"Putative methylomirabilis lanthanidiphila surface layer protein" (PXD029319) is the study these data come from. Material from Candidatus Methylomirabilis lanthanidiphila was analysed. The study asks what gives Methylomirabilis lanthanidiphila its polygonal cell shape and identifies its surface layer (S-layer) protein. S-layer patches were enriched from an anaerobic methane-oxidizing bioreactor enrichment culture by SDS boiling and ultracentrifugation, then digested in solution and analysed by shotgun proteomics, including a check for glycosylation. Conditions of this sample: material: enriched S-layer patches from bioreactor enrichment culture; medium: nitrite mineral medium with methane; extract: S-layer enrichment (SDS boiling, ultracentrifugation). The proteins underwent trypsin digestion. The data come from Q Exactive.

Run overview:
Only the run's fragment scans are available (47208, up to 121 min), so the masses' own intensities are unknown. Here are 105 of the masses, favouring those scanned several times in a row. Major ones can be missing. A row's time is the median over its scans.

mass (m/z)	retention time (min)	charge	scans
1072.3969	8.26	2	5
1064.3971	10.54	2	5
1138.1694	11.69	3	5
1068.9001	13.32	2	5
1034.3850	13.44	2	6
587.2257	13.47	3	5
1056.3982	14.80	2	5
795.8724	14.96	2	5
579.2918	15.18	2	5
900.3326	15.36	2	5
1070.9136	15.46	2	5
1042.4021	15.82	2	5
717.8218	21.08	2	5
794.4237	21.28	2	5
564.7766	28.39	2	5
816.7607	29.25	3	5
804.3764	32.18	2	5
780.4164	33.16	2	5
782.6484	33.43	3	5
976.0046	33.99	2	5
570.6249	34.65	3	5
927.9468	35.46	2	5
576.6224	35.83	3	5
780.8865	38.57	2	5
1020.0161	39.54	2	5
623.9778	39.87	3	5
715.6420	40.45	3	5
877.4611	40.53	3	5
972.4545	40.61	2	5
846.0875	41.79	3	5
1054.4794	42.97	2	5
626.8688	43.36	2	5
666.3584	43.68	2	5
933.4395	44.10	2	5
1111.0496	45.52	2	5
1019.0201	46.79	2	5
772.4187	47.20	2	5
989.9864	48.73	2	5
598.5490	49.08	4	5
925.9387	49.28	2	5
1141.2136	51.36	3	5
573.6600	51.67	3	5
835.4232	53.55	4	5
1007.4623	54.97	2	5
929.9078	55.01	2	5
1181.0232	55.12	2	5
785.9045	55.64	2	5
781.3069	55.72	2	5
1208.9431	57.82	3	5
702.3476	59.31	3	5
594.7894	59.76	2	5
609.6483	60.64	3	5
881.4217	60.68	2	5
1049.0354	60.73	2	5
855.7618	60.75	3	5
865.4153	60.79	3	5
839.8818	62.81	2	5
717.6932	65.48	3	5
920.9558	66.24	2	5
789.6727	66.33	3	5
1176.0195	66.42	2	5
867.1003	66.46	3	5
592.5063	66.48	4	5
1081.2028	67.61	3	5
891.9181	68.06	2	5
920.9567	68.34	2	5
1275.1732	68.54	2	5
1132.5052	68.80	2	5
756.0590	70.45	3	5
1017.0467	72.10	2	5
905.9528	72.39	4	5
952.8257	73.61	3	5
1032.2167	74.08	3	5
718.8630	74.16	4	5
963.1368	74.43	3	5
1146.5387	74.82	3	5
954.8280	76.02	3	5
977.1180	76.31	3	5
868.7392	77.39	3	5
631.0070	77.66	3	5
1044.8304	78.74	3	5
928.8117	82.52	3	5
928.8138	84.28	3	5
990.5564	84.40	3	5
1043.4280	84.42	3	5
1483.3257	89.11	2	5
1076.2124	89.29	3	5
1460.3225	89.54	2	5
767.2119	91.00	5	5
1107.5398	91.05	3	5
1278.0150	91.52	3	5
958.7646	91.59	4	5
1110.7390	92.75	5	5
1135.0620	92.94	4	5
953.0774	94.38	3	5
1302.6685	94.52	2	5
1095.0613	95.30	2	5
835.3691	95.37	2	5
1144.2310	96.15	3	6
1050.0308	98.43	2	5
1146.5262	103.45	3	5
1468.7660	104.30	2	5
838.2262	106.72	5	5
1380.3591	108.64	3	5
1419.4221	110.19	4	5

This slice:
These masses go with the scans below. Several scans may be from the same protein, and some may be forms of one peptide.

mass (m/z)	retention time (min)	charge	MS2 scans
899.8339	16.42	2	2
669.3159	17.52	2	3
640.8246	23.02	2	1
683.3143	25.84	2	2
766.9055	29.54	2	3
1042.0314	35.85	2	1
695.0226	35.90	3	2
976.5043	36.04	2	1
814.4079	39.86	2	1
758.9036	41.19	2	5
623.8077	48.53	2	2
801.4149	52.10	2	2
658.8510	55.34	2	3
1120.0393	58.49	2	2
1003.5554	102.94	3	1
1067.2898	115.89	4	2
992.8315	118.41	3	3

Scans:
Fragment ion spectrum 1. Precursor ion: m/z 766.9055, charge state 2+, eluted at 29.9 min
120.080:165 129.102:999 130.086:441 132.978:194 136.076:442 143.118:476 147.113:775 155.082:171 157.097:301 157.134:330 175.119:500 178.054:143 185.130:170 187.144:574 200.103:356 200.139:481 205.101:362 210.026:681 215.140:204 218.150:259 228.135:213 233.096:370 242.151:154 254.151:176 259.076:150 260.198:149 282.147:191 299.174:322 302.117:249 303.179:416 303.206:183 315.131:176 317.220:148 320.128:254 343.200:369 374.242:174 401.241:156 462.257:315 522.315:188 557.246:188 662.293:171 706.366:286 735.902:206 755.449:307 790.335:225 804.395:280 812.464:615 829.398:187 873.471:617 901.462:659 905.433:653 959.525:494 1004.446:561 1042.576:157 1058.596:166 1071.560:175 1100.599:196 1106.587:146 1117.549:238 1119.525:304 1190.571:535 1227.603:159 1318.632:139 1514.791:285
Candidate peptides:
* QAVQM[Oxidation]FGPAQAAVAK (confidence 99%)
Source protein: 5,6,7,8-tetrahydromethanopterin hydro-lyase (MELA_02741, A0A564ZLY3)
Peak labels: 120.080 [imm. F]; 129.102 [y1-H2O]; 130.086 [y1-NH3]; 147.113 [y1]; 200.103 [b2]; 200.139 [y2-H2O]; 218.150 [y2]; 242.151 [int AAV]; 282.147 [b3-NH3]; 299.174 [b3]; 317.220 [y3]; 557.246 [b5-NH3]; 755.449 [y8]; 812.464 [y9]; 959.525 [y10]; 1042.576 [y11-CH4SO]

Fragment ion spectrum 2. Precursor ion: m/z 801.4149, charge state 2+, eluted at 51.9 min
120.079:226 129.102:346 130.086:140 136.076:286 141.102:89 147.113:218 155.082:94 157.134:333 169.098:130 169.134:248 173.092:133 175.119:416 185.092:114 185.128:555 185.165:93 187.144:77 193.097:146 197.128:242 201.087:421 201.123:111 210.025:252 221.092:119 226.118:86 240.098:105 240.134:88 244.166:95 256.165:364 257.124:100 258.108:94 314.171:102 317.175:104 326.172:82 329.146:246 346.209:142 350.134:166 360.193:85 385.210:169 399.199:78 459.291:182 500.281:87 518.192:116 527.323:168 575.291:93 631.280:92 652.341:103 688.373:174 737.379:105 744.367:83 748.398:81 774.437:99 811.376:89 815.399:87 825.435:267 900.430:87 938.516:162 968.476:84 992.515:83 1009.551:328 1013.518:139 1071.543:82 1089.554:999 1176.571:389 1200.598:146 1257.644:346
Candidate peptides:
* ALAEQPSMSDILAQK (confidence 99%)
Source protein: 5,6,7,8-tetrahydromethanopterin hydro-lyase (MELA_02741, A0A564ZLY3)
Peak labels: 129.102 [y1-H2O]; 130.086 [y1-NH3]; 147.113 [y1]; 157.134 [a2]; 185.128 [b2]; 256.165 [b3]; 314.171 [int LAE]; 329.146 [int AEQ]; 346.209 [y3]; 385.210 [b4]; 459.291 [y4]; 518.192 [int PSMSD]; 774.437 [y7]; 811.376 [b8-NH3]; 992.515 [y9]; 1071.543 [y10-H2O]; 1089.554 [y10]; 1200.598 [y11-NH3]

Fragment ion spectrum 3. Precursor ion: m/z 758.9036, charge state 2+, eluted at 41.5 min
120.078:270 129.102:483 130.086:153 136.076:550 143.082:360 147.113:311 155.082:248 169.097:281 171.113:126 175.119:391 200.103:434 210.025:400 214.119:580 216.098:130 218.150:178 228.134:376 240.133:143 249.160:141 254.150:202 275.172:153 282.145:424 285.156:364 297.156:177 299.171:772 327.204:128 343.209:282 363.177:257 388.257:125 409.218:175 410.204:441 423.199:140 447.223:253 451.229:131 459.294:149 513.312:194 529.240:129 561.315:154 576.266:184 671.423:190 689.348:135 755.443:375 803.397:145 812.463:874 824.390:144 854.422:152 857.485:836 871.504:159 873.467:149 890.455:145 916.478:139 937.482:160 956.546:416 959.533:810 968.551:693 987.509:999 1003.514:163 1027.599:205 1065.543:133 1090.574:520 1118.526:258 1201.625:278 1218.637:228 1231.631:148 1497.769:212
Compared with scan 1, this peptide measures about 16.00 Da lighter. Recurring here: scan 1's b2, b3, y1, y2, y8, y9 and y10.
Candidate peptides:
* QAVQMFGPAQAAVAK (confidence 99%)
Source protein: 5,6,7,8-tetrahydromethanopterin hydro-lyase (MELA_02741, A0A564ZLY3)
Peak labels: 129.102 [y1-H2O]; 130.086 [y1-NH3]; 147.113 [y1]; 200.103 [b2]; 218.150 [y2]; 282.145 [b3-NH3]; 297.156 [int PAQ]; 299.171 [b3]; 388.257 [y4]; 409.218 [b4-H2O]; 410.204 [b4-NH3]; 459.294 [y5]; 755.443 [y8]; 812.463 [y9]; 959.533 [y10]; 1090.574 [y11]; 1218.637 [y12]

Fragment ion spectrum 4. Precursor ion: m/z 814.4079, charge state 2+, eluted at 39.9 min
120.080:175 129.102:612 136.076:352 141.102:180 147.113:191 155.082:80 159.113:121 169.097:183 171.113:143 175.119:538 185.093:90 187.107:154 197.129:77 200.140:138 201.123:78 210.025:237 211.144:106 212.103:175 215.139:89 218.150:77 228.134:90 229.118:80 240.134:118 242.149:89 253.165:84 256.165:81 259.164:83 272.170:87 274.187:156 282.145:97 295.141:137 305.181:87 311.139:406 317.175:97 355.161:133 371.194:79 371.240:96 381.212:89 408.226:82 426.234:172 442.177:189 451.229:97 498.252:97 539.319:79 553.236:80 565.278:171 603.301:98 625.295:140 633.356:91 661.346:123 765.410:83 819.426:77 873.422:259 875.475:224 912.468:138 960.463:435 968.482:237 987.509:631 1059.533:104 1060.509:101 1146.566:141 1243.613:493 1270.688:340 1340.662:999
Candidate peptides:
* SVTPPSVSPDAANVMR (confidence 99%)
Source protein: Glucosidase (MELA_00948, A0A564ZH02)
Peak labels: 159.113 [a2]; 169.097 [b2-H2O]; 175.119 [y1]; 187.107 [b2]; 282.145 [int PPS]; 355.161 [int PDAA]; 371.194 [int PSVS]; 381.212 [int PPSV]; 565.278 [y11-NH3++]; 661.346 [y6]; 873.422 [y8]; 960.463 [y9]; 1059.533 [y10]; 1146.566 [y11]; 1243.613 [y12]; 1340.662 [y13]

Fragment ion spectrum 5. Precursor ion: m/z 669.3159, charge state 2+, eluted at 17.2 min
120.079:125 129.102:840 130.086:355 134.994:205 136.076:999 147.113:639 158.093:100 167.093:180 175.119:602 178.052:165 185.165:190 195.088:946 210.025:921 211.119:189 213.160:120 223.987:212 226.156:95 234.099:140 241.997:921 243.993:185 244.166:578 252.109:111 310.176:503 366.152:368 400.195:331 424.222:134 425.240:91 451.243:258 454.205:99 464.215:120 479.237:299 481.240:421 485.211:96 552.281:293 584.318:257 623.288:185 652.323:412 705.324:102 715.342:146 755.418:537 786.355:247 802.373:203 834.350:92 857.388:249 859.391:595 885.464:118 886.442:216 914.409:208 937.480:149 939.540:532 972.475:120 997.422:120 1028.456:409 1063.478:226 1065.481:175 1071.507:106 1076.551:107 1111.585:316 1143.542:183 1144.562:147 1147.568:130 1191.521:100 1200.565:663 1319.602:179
Candidate peptides:
* HGGNIGSFSGNYK (confidence 99%)
Source protein: Nitrate reductase (narZ_1, A0A564ZH70)
Peak labels: 120.079 [imm. F]; 129.102 [y1-H2O]; 130.086 [y1-NH3]; 136.076 [imm. Y]; 147.113 [y1]; 167.093 [a2]; 195.088 [b2]; 234.099 [b3-H2O]; 252.109 [b3]; 310.176 [y2]; 366.152 [b4]; 424.222 [y3]; 451.243 [a5]; 464.215 [y4-NH3]; 479.237 [b5]; 481.240 [y4]; 623.288 [b7]; 715.342 [y6]; 802.373 [y7]; 857.388 [b9]; 859.391 [y8]; 914.409 [b10]; 972.475 [y9]; 1028.456 [b11]; 1143.542 [y11]; 1191.521 [b12]; 1200.565 [y12]

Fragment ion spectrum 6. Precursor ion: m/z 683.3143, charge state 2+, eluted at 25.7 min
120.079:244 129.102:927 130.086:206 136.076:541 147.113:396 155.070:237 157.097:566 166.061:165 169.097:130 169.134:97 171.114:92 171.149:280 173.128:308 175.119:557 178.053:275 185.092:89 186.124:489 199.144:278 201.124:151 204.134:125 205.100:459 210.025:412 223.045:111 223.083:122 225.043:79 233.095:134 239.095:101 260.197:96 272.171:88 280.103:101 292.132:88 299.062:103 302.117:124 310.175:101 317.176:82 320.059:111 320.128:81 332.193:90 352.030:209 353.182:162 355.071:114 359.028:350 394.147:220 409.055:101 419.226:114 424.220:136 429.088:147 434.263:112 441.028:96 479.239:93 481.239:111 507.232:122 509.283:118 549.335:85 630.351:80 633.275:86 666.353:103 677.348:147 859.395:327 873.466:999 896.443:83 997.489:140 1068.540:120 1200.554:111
Relative to scan 5, the neutral mass is about 28.00 Da heavier. Shared peaks include scan 5's y1, y2, y3, y4, y8 and y12. Shifted by that mass: scan 5's b2 to 223.083, b3 to 280.103, b4 to 394.147, b5 to 507.232.
Candidate peptides:
* [Formyl]-HGGNIGSFSGNYK (confidence 85%)
Source protein: Nitrate reductase (narZ_1, A0A564ZH70)
Peak labels: 120.079 [imm. F]; 129.102 [y1-H2O]; 130.086 [y1-NH3]; 136.076 [imm. Y]; 147.113 [y1]; 166.061 [b1]; 223.083 [b2]; 280.103 [b3]; 310.175 [y2]; 394.147 [b4]; 424.220 [y3]; 479.239 [a5]; 481.239 [y4]; 507.232 [b5]; 633.275 [b7-H2O]; 859.395 [y8]; 1200.554 [y12]

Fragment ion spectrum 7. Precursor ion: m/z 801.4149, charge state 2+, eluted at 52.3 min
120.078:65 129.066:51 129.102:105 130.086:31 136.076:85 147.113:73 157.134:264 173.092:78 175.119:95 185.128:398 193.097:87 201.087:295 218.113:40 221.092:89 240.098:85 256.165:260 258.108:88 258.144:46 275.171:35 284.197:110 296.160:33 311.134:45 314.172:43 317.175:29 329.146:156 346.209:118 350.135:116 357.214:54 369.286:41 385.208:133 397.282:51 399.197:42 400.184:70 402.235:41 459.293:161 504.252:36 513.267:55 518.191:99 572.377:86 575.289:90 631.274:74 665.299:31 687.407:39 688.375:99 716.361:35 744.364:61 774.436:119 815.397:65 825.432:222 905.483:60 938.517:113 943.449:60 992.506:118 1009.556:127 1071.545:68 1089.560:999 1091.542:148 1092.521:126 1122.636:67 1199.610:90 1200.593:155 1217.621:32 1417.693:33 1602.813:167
Same precursor as scan 2 and at about the same time. Shared peaks include scan 2's b3, b4, y1, y3, y4, y7, y9 and y10.
Candidate peptides:
* ALAEQPSMSDILAQK (confidence 99%)
Source protein: 5,6,7,8-tetrahydromethanopterin hydro-lyase (MELA_02741, A0A564ZLY3)
Peak labels: 129.102 [y1-H2O]; 130.086 [y1-NH3]; 147.113 [y1]; 157.134 [a2]; 173.092 [int AE-CO]; 185.128 [b2]; 201.087 [int AE]; 240.098 [int EQ-H2O]; 256.165 [b3]; 258.108 [int EQ]; 258.144 [y2-NH3]; 275.171 [y2]; 296.160 [int LAE-H2O]; 311.134 [int AEQ-H2O]; 314.172 [int LAE]; 329.146 [int AEQ]; 346.209 [y3]; 357.214 [a4]; 385.208 [b4]; 459.293 [y4]; 513.267 [b5]; 518.191 [int PSMSD]; 572.377 [y5]; 631.274 [int PSMSDI]; 687.407 [y6]; 774.436 [y7]; 905.483 [y8]; 992.506 [y9]; 1071.545 [y10-H2O]; 1089.560 [y10]; 1199.610 [y11-H2O]; 1200.593 [y11-NH3]; 1217.621 [y11]; 1417.693 [y13]

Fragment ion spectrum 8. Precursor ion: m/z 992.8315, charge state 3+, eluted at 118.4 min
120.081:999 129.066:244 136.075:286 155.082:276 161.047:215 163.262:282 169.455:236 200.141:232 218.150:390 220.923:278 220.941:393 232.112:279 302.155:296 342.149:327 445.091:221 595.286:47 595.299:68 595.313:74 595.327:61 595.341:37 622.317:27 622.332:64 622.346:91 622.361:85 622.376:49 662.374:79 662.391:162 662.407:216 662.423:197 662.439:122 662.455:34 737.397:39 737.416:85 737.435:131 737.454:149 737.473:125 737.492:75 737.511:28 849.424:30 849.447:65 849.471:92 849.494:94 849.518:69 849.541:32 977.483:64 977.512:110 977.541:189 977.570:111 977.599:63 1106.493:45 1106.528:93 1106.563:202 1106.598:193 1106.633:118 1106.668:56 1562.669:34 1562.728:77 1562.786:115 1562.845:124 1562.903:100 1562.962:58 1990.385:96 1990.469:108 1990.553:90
Candidate peptides: not identified

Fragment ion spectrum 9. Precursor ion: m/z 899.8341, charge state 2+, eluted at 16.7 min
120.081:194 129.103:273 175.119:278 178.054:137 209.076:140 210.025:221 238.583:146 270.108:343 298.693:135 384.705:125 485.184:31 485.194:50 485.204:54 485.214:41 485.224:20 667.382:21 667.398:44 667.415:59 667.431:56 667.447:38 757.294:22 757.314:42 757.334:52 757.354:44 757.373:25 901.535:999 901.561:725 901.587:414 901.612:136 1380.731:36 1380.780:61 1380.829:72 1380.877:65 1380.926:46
Candidate peptides: no peptide assigned

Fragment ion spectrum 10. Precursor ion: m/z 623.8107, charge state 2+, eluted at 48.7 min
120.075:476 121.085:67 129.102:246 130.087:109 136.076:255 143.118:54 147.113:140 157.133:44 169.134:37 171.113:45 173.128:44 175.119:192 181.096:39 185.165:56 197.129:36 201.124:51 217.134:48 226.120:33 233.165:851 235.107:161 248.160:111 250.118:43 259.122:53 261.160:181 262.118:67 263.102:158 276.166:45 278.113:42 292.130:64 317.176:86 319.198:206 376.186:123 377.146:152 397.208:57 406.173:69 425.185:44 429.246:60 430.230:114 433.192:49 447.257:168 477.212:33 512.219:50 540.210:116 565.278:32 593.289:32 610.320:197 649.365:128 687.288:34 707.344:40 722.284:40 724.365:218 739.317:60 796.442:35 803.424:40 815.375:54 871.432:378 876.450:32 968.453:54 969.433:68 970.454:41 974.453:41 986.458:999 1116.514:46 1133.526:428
Candidate peptides:
* IFDFNYQATK (confidence 99%)
Source protein: 5,6,7,8-tetrahydromethanopterin hydro-lyase (MELA_02741, A0A564ZLY3)
Peak labels: 129.102 [y1-H2O]; 130.087 [y1-NH3]; 136.076 [imm. Y]; 147.113 [y1]; 233.165 [a2]; 235.107 [int FD-CO]; 248.160 [y2]; 250.118 [int NY-CO]; 261.160 [b2]; 262.118 [int FN]; 263.102 [int FD]; 278.113 [int NY]; 292.130 [int YQ]; 319.198 [y3]; 376.186 [b3]; 377.146 [int DFN]; 406.173 [int NYQ]; 425.185 [int FNY]; 429.246 [y4-H2O]; 430.230 [y4-NH3]; 447.257 [y4]; 477.212 [int NYQA]; 540.210 [int DFNY]; 593.289 [y5-NH3]; 610.320 [y5]; 724.365 [y6]; 871.432 [y7]; 968.453 [y8-H2O]; 969.433 [y8-NH3]; 986.458 [y8]; 1133.526 [y9]

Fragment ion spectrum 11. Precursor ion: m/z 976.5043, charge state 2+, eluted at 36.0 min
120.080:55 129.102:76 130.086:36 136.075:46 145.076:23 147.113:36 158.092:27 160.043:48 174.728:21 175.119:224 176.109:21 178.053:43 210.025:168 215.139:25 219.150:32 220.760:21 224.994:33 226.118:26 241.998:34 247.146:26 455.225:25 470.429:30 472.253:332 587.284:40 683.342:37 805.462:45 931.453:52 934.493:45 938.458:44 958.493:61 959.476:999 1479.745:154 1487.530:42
Candidate peptides: no confident match

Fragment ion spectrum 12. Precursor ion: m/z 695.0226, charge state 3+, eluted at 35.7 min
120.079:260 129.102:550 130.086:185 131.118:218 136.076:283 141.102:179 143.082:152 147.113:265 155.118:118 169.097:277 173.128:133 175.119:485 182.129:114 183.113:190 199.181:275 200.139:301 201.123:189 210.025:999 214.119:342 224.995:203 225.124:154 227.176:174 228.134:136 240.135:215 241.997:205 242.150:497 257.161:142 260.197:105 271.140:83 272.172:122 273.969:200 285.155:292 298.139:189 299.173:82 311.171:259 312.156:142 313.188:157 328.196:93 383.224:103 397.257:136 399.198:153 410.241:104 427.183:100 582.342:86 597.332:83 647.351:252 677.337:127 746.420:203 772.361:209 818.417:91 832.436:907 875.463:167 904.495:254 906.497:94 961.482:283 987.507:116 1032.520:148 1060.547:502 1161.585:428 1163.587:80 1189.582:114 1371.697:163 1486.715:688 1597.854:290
Candidate peptides:
* IQAAAAAPAEEGQEVSYHLK (confidence 99%)
Source protein: DUF4878 domain-containing protein (MELA_02590, A0A564ZLX8)
Peak labels: 129.102 [y1-H2O]; 130.086 [y1-NH3]; 136.076 [imm. Y]; 147.113 [y1]; 214.119 [int AAA]; 225.124 [b2-NH3]; 240.135 [int AAP]; 242.150 [b2]; 260.197 [y2]; 271.140 [int QAA]; 285.155 [int AAAA]; 298.139 [int PAE]; 311.171 [int AAAP]; 313.188 [b3]; 397.257 [y3]; 427.183 [int PAEE]; 597.332 [b7]; 647.351 [y5]; 746.420 [y6]; 875.463 [y7]; 1060.547 [y9]; 1189.582 [y10]; 1486.715 [y13]

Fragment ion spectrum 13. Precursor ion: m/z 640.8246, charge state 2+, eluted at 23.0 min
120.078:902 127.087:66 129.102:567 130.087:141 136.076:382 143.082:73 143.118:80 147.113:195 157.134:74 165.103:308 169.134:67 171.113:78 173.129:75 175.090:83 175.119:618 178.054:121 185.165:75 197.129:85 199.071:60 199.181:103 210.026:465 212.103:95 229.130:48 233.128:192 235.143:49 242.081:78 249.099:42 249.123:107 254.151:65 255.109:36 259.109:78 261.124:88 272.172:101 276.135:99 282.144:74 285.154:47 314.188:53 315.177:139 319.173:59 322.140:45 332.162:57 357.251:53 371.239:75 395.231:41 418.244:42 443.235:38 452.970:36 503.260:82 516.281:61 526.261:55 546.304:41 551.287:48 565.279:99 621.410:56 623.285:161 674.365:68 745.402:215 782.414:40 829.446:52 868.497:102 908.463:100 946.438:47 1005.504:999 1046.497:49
Candidate peptides:
* FQPYAQQVSGR (confidence 99%)
Source protein: Threonine--tRNA ligase (thrS, A0A564ZG23)
Peak labels: 120.078 [imm. F]; 136.076 [imm. Y]; 175.119 [y1]; 233.128 [int PY-CO]; 259.109 [b2-NH3]; 261.124 [int PY]; 276.135 [b2]; 319.173 [y3]; 332.162 [int PYA]; 418.244 [y4]; 503.260 [y9++]; 546.304 [y5]; 674.365 [y6]; 745.402 [y7]; 908.463 [y8]; 1005.504 [y9]

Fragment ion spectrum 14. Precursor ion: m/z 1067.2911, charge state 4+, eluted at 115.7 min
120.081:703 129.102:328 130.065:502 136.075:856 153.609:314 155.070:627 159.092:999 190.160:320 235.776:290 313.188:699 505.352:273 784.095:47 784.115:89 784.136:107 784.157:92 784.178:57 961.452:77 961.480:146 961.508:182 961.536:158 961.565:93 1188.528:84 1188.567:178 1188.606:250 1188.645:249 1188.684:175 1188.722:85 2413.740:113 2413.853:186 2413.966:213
Candidate peptides: no confident match

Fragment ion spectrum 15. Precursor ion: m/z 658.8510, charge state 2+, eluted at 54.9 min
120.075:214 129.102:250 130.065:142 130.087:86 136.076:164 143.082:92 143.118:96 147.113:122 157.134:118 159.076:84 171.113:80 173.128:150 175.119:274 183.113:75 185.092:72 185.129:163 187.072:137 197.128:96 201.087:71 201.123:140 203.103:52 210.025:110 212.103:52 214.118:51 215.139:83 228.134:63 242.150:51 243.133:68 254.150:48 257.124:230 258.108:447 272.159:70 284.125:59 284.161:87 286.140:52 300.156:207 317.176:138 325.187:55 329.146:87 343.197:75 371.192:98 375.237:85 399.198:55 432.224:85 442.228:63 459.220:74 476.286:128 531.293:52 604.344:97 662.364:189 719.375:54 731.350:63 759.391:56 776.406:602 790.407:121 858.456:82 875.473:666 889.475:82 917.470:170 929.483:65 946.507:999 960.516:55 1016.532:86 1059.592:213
Candidate peptides:
* AGEIAVNWTSLR (confidence 99%)
Source protein: Hydrogenase-4 component F (MELA_02125, A0A564ZK77)
Peak labels: 143.118 [int AV-CO]; 157.134 [int IA-CO]; 159.076 [int GE-CO]; 171.113 [int AV]; 173.128 [int SL-CO]; 175.119 [y1]; 183.113 [int SL-H2O]; 185.129 [int IA]; 187.072 [int GE]; 201.123 [int SL]; 214.118 [int VN]; 215.139 [int EI-CO]; 243.133 [int EI]; 258.108 [b3]; 300.156 [int GEI]; 343.197 [a4]; 371.192 [b4]; 375.237 [y3]; 442.228 [b5]; 476.286 [y4]; 662.364 [y5]; 776.406 [y6]; 858.456 [y7-NH3]; 875.473 [y7]; 929.483 [y8-NH3]; 946.507 [y8]; 1059.592 [y9]

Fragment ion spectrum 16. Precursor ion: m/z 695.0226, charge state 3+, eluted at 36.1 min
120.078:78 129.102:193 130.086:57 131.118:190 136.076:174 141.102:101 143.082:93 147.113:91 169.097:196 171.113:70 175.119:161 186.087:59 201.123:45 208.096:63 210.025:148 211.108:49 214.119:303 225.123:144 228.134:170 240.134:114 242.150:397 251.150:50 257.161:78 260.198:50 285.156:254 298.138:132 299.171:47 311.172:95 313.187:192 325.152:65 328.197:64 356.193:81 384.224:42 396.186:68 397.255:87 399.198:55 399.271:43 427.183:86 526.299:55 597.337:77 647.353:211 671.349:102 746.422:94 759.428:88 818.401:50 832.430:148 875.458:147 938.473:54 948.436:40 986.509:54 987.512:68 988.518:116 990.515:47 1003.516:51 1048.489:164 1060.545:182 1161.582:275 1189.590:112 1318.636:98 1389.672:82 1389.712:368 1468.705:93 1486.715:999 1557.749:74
The same precursor as scan 12 and at about the same time. Shared peaks include that scan's y2, y3, y5, y6, y7, y9, y10 and y13.
Candidate peptides:
* IQAAAAAPAEEGQEVSYHLK (confidence 99%)
Source protein: DUF4878 domain-containing protein (MELA_02590, A0A564ZLX8)
Peak labels: 129.102 [y1-H2O]; 130.086 [y1-NH3]; 136.076 [imm. Y]; 141.102 [int AP-CO]; 143.082 [int AA]; 147.113 [y1]; 169.097 [int AP]; 186.087 [int GQ]; 214.119 [int AAA]; 225.123 [b2-NH3]; 240.134 [int AAP]; 242.150 [b2]; 251.150 [int HL]; 260.198 [y2]; 285.156 [int AAAA]; 298.138 [int PAE]; 311.172 [int AAAP]; 313.187 [b3]; 384.224 [b4]; 397.255 [y3]; 427.183 [int PAEE]; 526.299 [b6]; 597.337 [b7]; 647.353 [y5]; 746.422 [y6]; 875.458 [y7]; 986.509 [y8-NH3]; 1003.516 [y8]; 1060.545 [y9]; 1189.590 [y10]; 1318.636 [y11]; 1389.672 [y12]; 1468.705 [y13-H2O]; 1486.715 [y13]; 1557.749 [y14]

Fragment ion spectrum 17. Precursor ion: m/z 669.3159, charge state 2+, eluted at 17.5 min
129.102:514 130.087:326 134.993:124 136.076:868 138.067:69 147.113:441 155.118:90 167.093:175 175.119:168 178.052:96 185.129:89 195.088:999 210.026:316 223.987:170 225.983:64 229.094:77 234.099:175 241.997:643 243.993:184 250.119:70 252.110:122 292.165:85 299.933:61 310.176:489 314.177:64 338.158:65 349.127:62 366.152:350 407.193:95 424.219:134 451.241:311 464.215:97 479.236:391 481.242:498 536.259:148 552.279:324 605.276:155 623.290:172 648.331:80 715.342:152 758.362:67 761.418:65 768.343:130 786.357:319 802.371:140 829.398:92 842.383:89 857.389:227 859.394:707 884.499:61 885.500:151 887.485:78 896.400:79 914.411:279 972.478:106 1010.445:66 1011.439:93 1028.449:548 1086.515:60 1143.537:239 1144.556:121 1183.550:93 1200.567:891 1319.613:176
Same precursor as scan 5 and at about the same time. The peaks in common include scan 5's y3, y4, y6, y7, y8, y9, y11 and y12.
Candidate peptides:
* HGGNIGSFSGNYK (confidence 99%)
Source protein: Nitrate reductase (narZ_1, A0A564ZH70)
Peak labels: 129.102 [y1-H2O]; 130.087 [y1-NH3]; 136.076 [imm. Y]; 147.113 [y1]; 167.093 [a2]; 195.088 [b2]; 229.094 [int GGN]; 234.099 [b3-H2O]; 252.110 [b3]; 292.165 [y2-H2O]; 310.176 [y2]; 338.158 [a4]; 349.127 [b4-NH3]; 366.152 [b4]; 407.193 [y3-NH3]; 424.219 [y3]; 451.241 [a5]; 464.215 [y4-NH3]; 479.236 [b5]; 481.242 [y4]; 536.259 [b6]; 605.276 [b7-H2O]; 623.290 [b7]; 715.342 [y6]; 802.371 [y7]; 829.398 [a9]; 857.389 [b9]; 859.394 [y8]; 896.400 [b10-H2O]; 914.411 [b10]; 972.478 [y9]; 1010.445 [b11-H2O]; 1028.449 [b11]; 1086.515 [y10]; 1143.537 [y11]; 1200.567 [y12]

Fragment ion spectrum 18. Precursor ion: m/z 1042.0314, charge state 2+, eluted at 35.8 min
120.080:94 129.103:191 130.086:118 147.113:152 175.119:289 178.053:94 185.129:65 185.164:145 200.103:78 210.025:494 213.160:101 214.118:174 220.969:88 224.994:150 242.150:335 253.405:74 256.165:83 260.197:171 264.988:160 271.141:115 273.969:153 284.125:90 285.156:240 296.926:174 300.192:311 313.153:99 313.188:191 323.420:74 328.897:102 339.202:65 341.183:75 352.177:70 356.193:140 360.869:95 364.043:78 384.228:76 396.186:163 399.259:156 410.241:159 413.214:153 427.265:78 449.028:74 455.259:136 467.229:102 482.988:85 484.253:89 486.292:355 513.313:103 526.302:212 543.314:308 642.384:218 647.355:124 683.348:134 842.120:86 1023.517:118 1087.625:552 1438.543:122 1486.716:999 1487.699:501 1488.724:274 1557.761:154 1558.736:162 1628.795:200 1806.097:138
Same neutral mass as scan 12, at another charge and at about the same time. Recurring here: scan 12's b2, b3, y1, y2, y5 and y13.
Candidate peptides:
* IQAAAAAPAEEGQEVSYHLK (confidence 99%)
Source protein: DUF4878 domain-containing protein (MELA_02590, A0A564ZLX8)
Peak labels: 129.103 [y1-H2O]; 130.086 [y1-NH3]; 147.113 [y1]; 214.118 [int AAA]; 242.150 [b2]; 260.197 [y2]; 271.141 [int QAA]; 285.156 [int AAAA]; 313.188 [b3]; 384.228 [b4]; 427.265 [a5]; 455.259 [b5]; 526.302 [b6]; 647.355 [y5]; 1023.517 [b11]; 1486.716 [y13]; 1557.761 [y14]; 1628.795 [y15]

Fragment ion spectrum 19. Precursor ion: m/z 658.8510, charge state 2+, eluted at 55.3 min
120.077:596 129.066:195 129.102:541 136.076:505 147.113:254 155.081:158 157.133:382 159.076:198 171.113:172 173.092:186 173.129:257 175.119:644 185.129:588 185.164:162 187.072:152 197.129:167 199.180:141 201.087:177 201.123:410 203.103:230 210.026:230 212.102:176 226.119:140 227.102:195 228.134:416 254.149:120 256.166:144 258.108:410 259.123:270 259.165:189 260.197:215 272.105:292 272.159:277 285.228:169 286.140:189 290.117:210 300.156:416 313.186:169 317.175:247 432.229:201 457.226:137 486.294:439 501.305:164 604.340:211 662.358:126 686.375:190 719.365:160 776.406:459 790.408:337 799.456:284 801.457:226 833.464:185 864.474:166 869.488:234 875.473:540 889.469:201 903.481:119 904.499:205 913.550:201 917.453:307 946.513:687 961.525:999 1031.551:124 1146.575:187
The same precursor as scan 15 and at about the same time. The peaks in common include scan 15's b3, y1, y5, y6, y7 and y8.
Candidate peptides:
* AGEIAVNWTSLR (confidence 99%)
Source protein: Hydrogenase-4 component F (MELA_02125, A0A564ZK77)
Peak labels: 129.066 [b2]; 175.119 [y1]; 258.108 [b3]; 662.358 [y5]; 776.406 [y6]; 875.473 [y7]; 946.513 [y8]

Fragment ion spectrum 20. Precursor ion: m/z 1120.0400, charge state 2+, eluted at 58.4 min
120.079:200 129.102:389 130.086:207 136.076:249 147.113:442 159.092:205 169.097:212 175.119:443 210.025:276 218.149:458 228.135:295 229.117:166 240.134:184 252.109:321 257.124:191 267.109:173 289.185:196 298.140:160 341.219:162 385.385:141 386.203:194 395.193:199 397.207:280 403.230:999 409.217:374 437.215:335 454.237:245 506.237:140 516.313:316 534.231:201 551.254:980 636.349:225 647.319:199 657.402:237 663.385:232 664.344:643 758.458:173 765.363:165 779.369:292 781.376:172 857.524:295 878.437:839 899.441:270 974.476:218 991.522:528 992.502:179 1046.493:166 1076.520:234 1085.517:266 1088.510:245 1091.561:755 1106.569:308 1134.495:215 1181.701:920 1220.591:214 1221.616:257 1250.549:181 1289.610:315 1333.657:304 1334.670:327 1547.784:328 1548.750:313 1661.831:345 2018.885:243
Candidate peptides: no peptide assigned

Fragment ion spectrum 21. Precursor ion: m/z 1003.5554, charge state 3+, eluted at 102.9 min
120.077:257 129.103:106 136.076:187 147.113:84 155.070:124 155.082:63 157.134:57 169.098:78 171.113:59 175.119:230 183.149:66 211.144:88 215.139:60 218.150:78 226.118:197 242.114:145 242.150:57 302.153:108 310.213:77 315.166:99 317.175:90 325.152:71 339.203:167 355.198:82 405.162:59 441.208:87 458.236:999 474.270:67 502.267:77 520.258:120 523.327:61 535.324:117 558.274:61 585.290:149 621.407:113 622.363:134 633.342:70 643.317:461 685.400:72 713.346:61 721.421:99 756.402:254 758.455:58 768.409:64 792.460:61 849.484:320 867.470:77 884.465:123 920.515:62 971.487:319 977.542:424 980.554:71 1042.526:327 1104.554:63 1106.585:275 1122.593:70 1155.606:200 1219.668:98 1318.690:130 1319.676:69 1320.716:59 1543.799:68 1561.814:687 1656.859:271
Candidate peptides:
* TASLPIVAAAGGMVIPAGLYLASQLGQPGER (confidence 90%)
Source protein: Na(+)/H(+) antiporter NhaA (nhaA, A0A564ZMT8)
Peak labels: 136.076 [imm. Y]; 155.082 [b2-H2O]; 169.098 [int PA]; 171.113 [int VA]; 175.119 [y1]; 183.149 [int LP-CO]; 211.144 [int LP]; 226.118 [int QP]; 242.114 [b3-H2O]; 242.150 [int QL]; 310.213 [int PIV]; 339.203 [int IPAG]; 355.198 [b4-H2O]; 441.208 [y4-NH3]; 458.236 [y4]; 502.267 [int PAGLY]; 523.327 [int PIVAAA]; 643.317 [y6]; 756.402 [y7]; 884.465 [y8]; 971.487 [y9]; 1042.526 [y10]; 1122.593 [b13-H2O]; 1155.606 [y11]; 1318.690 [y12]; 1656.859 [y16]

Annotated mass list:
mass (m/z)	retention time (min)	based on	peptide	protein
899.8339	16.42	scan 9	unknown	-
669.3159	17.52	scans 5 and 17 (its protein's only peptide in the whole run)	HGGNIGSFSGNYK	Nitrate reductase (A0A564ZH70) (rests on one peptide)
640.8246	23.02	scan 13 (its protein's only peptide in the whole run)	FQPYAQQVSGR	thrS (rests on one peptide)
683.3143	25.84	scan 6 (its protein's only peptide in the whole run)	[Formyl]-HGGNIGSFSGNYK	Nitrate reductase (A0A564ZH70) (rests on one peptide)
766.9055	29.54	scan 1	QAVQM[Oxidation]FGPAQAAVAK	5,6,7,8-tetrahydromethanopterin hydro-lyase (A0A564ZLY3)
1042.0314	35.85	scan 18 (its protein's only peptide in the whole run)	IQAAAAAPAEEGQEVSYHLK	DUF4878 domain-containing protein (A0A564ZLX8) (rests on one peptide)
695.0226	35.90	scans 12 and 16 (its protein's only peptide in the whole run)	IQAAAAAPAEEGQEVSYHLK	DUF4878 domain-containing protein (A0A564ZLX8) (rests on one peptide)
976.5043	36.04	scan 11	unknown	-
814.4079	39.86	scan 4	SVTPPSVSPDAANVMR	Glucosidase (A0A564ZH02)
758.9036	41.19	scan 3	QAVQMFGPAQAAVAK	5,6,7,8-tetrahydromethanopterin hydro-lyase (A0A564ZLY3)
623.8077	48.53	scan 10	IFDFNYQATK	5,6,7,8-tetrahydromethanopterin hydro-lyase (A0A564ZLY3)
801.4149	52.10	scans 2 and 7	ALAEQPSMSDILAQK	5,6,7,8-tetrahydromethanopterin hydro-lyase (A0A564ZLY3)
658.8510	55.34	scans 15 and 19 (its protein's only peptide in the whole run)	AGEIAVNWTSLR	Hydrogenase-4 component F (A0A564ZK77) (rests on one peptide)
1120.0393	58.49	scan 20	unknown	-
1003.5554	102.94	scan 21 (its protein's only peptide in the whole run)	TASLPIVAAAGGMVIPAGLYLASQLGQPGER	nhaA (rests on one peptide)
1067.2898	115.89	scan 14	unknown	-
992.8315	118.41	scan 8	unknown	-

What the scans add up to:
- Scans 1, 2, 3, 7 and 10: 3 peptides of 5,6,7,8-tetrahydromethanopterin hydro-lyase (MELA_02741, A0A564ZLY3). These scans cover residues 76-90, 127-136 and 142-156 of its 164 residues.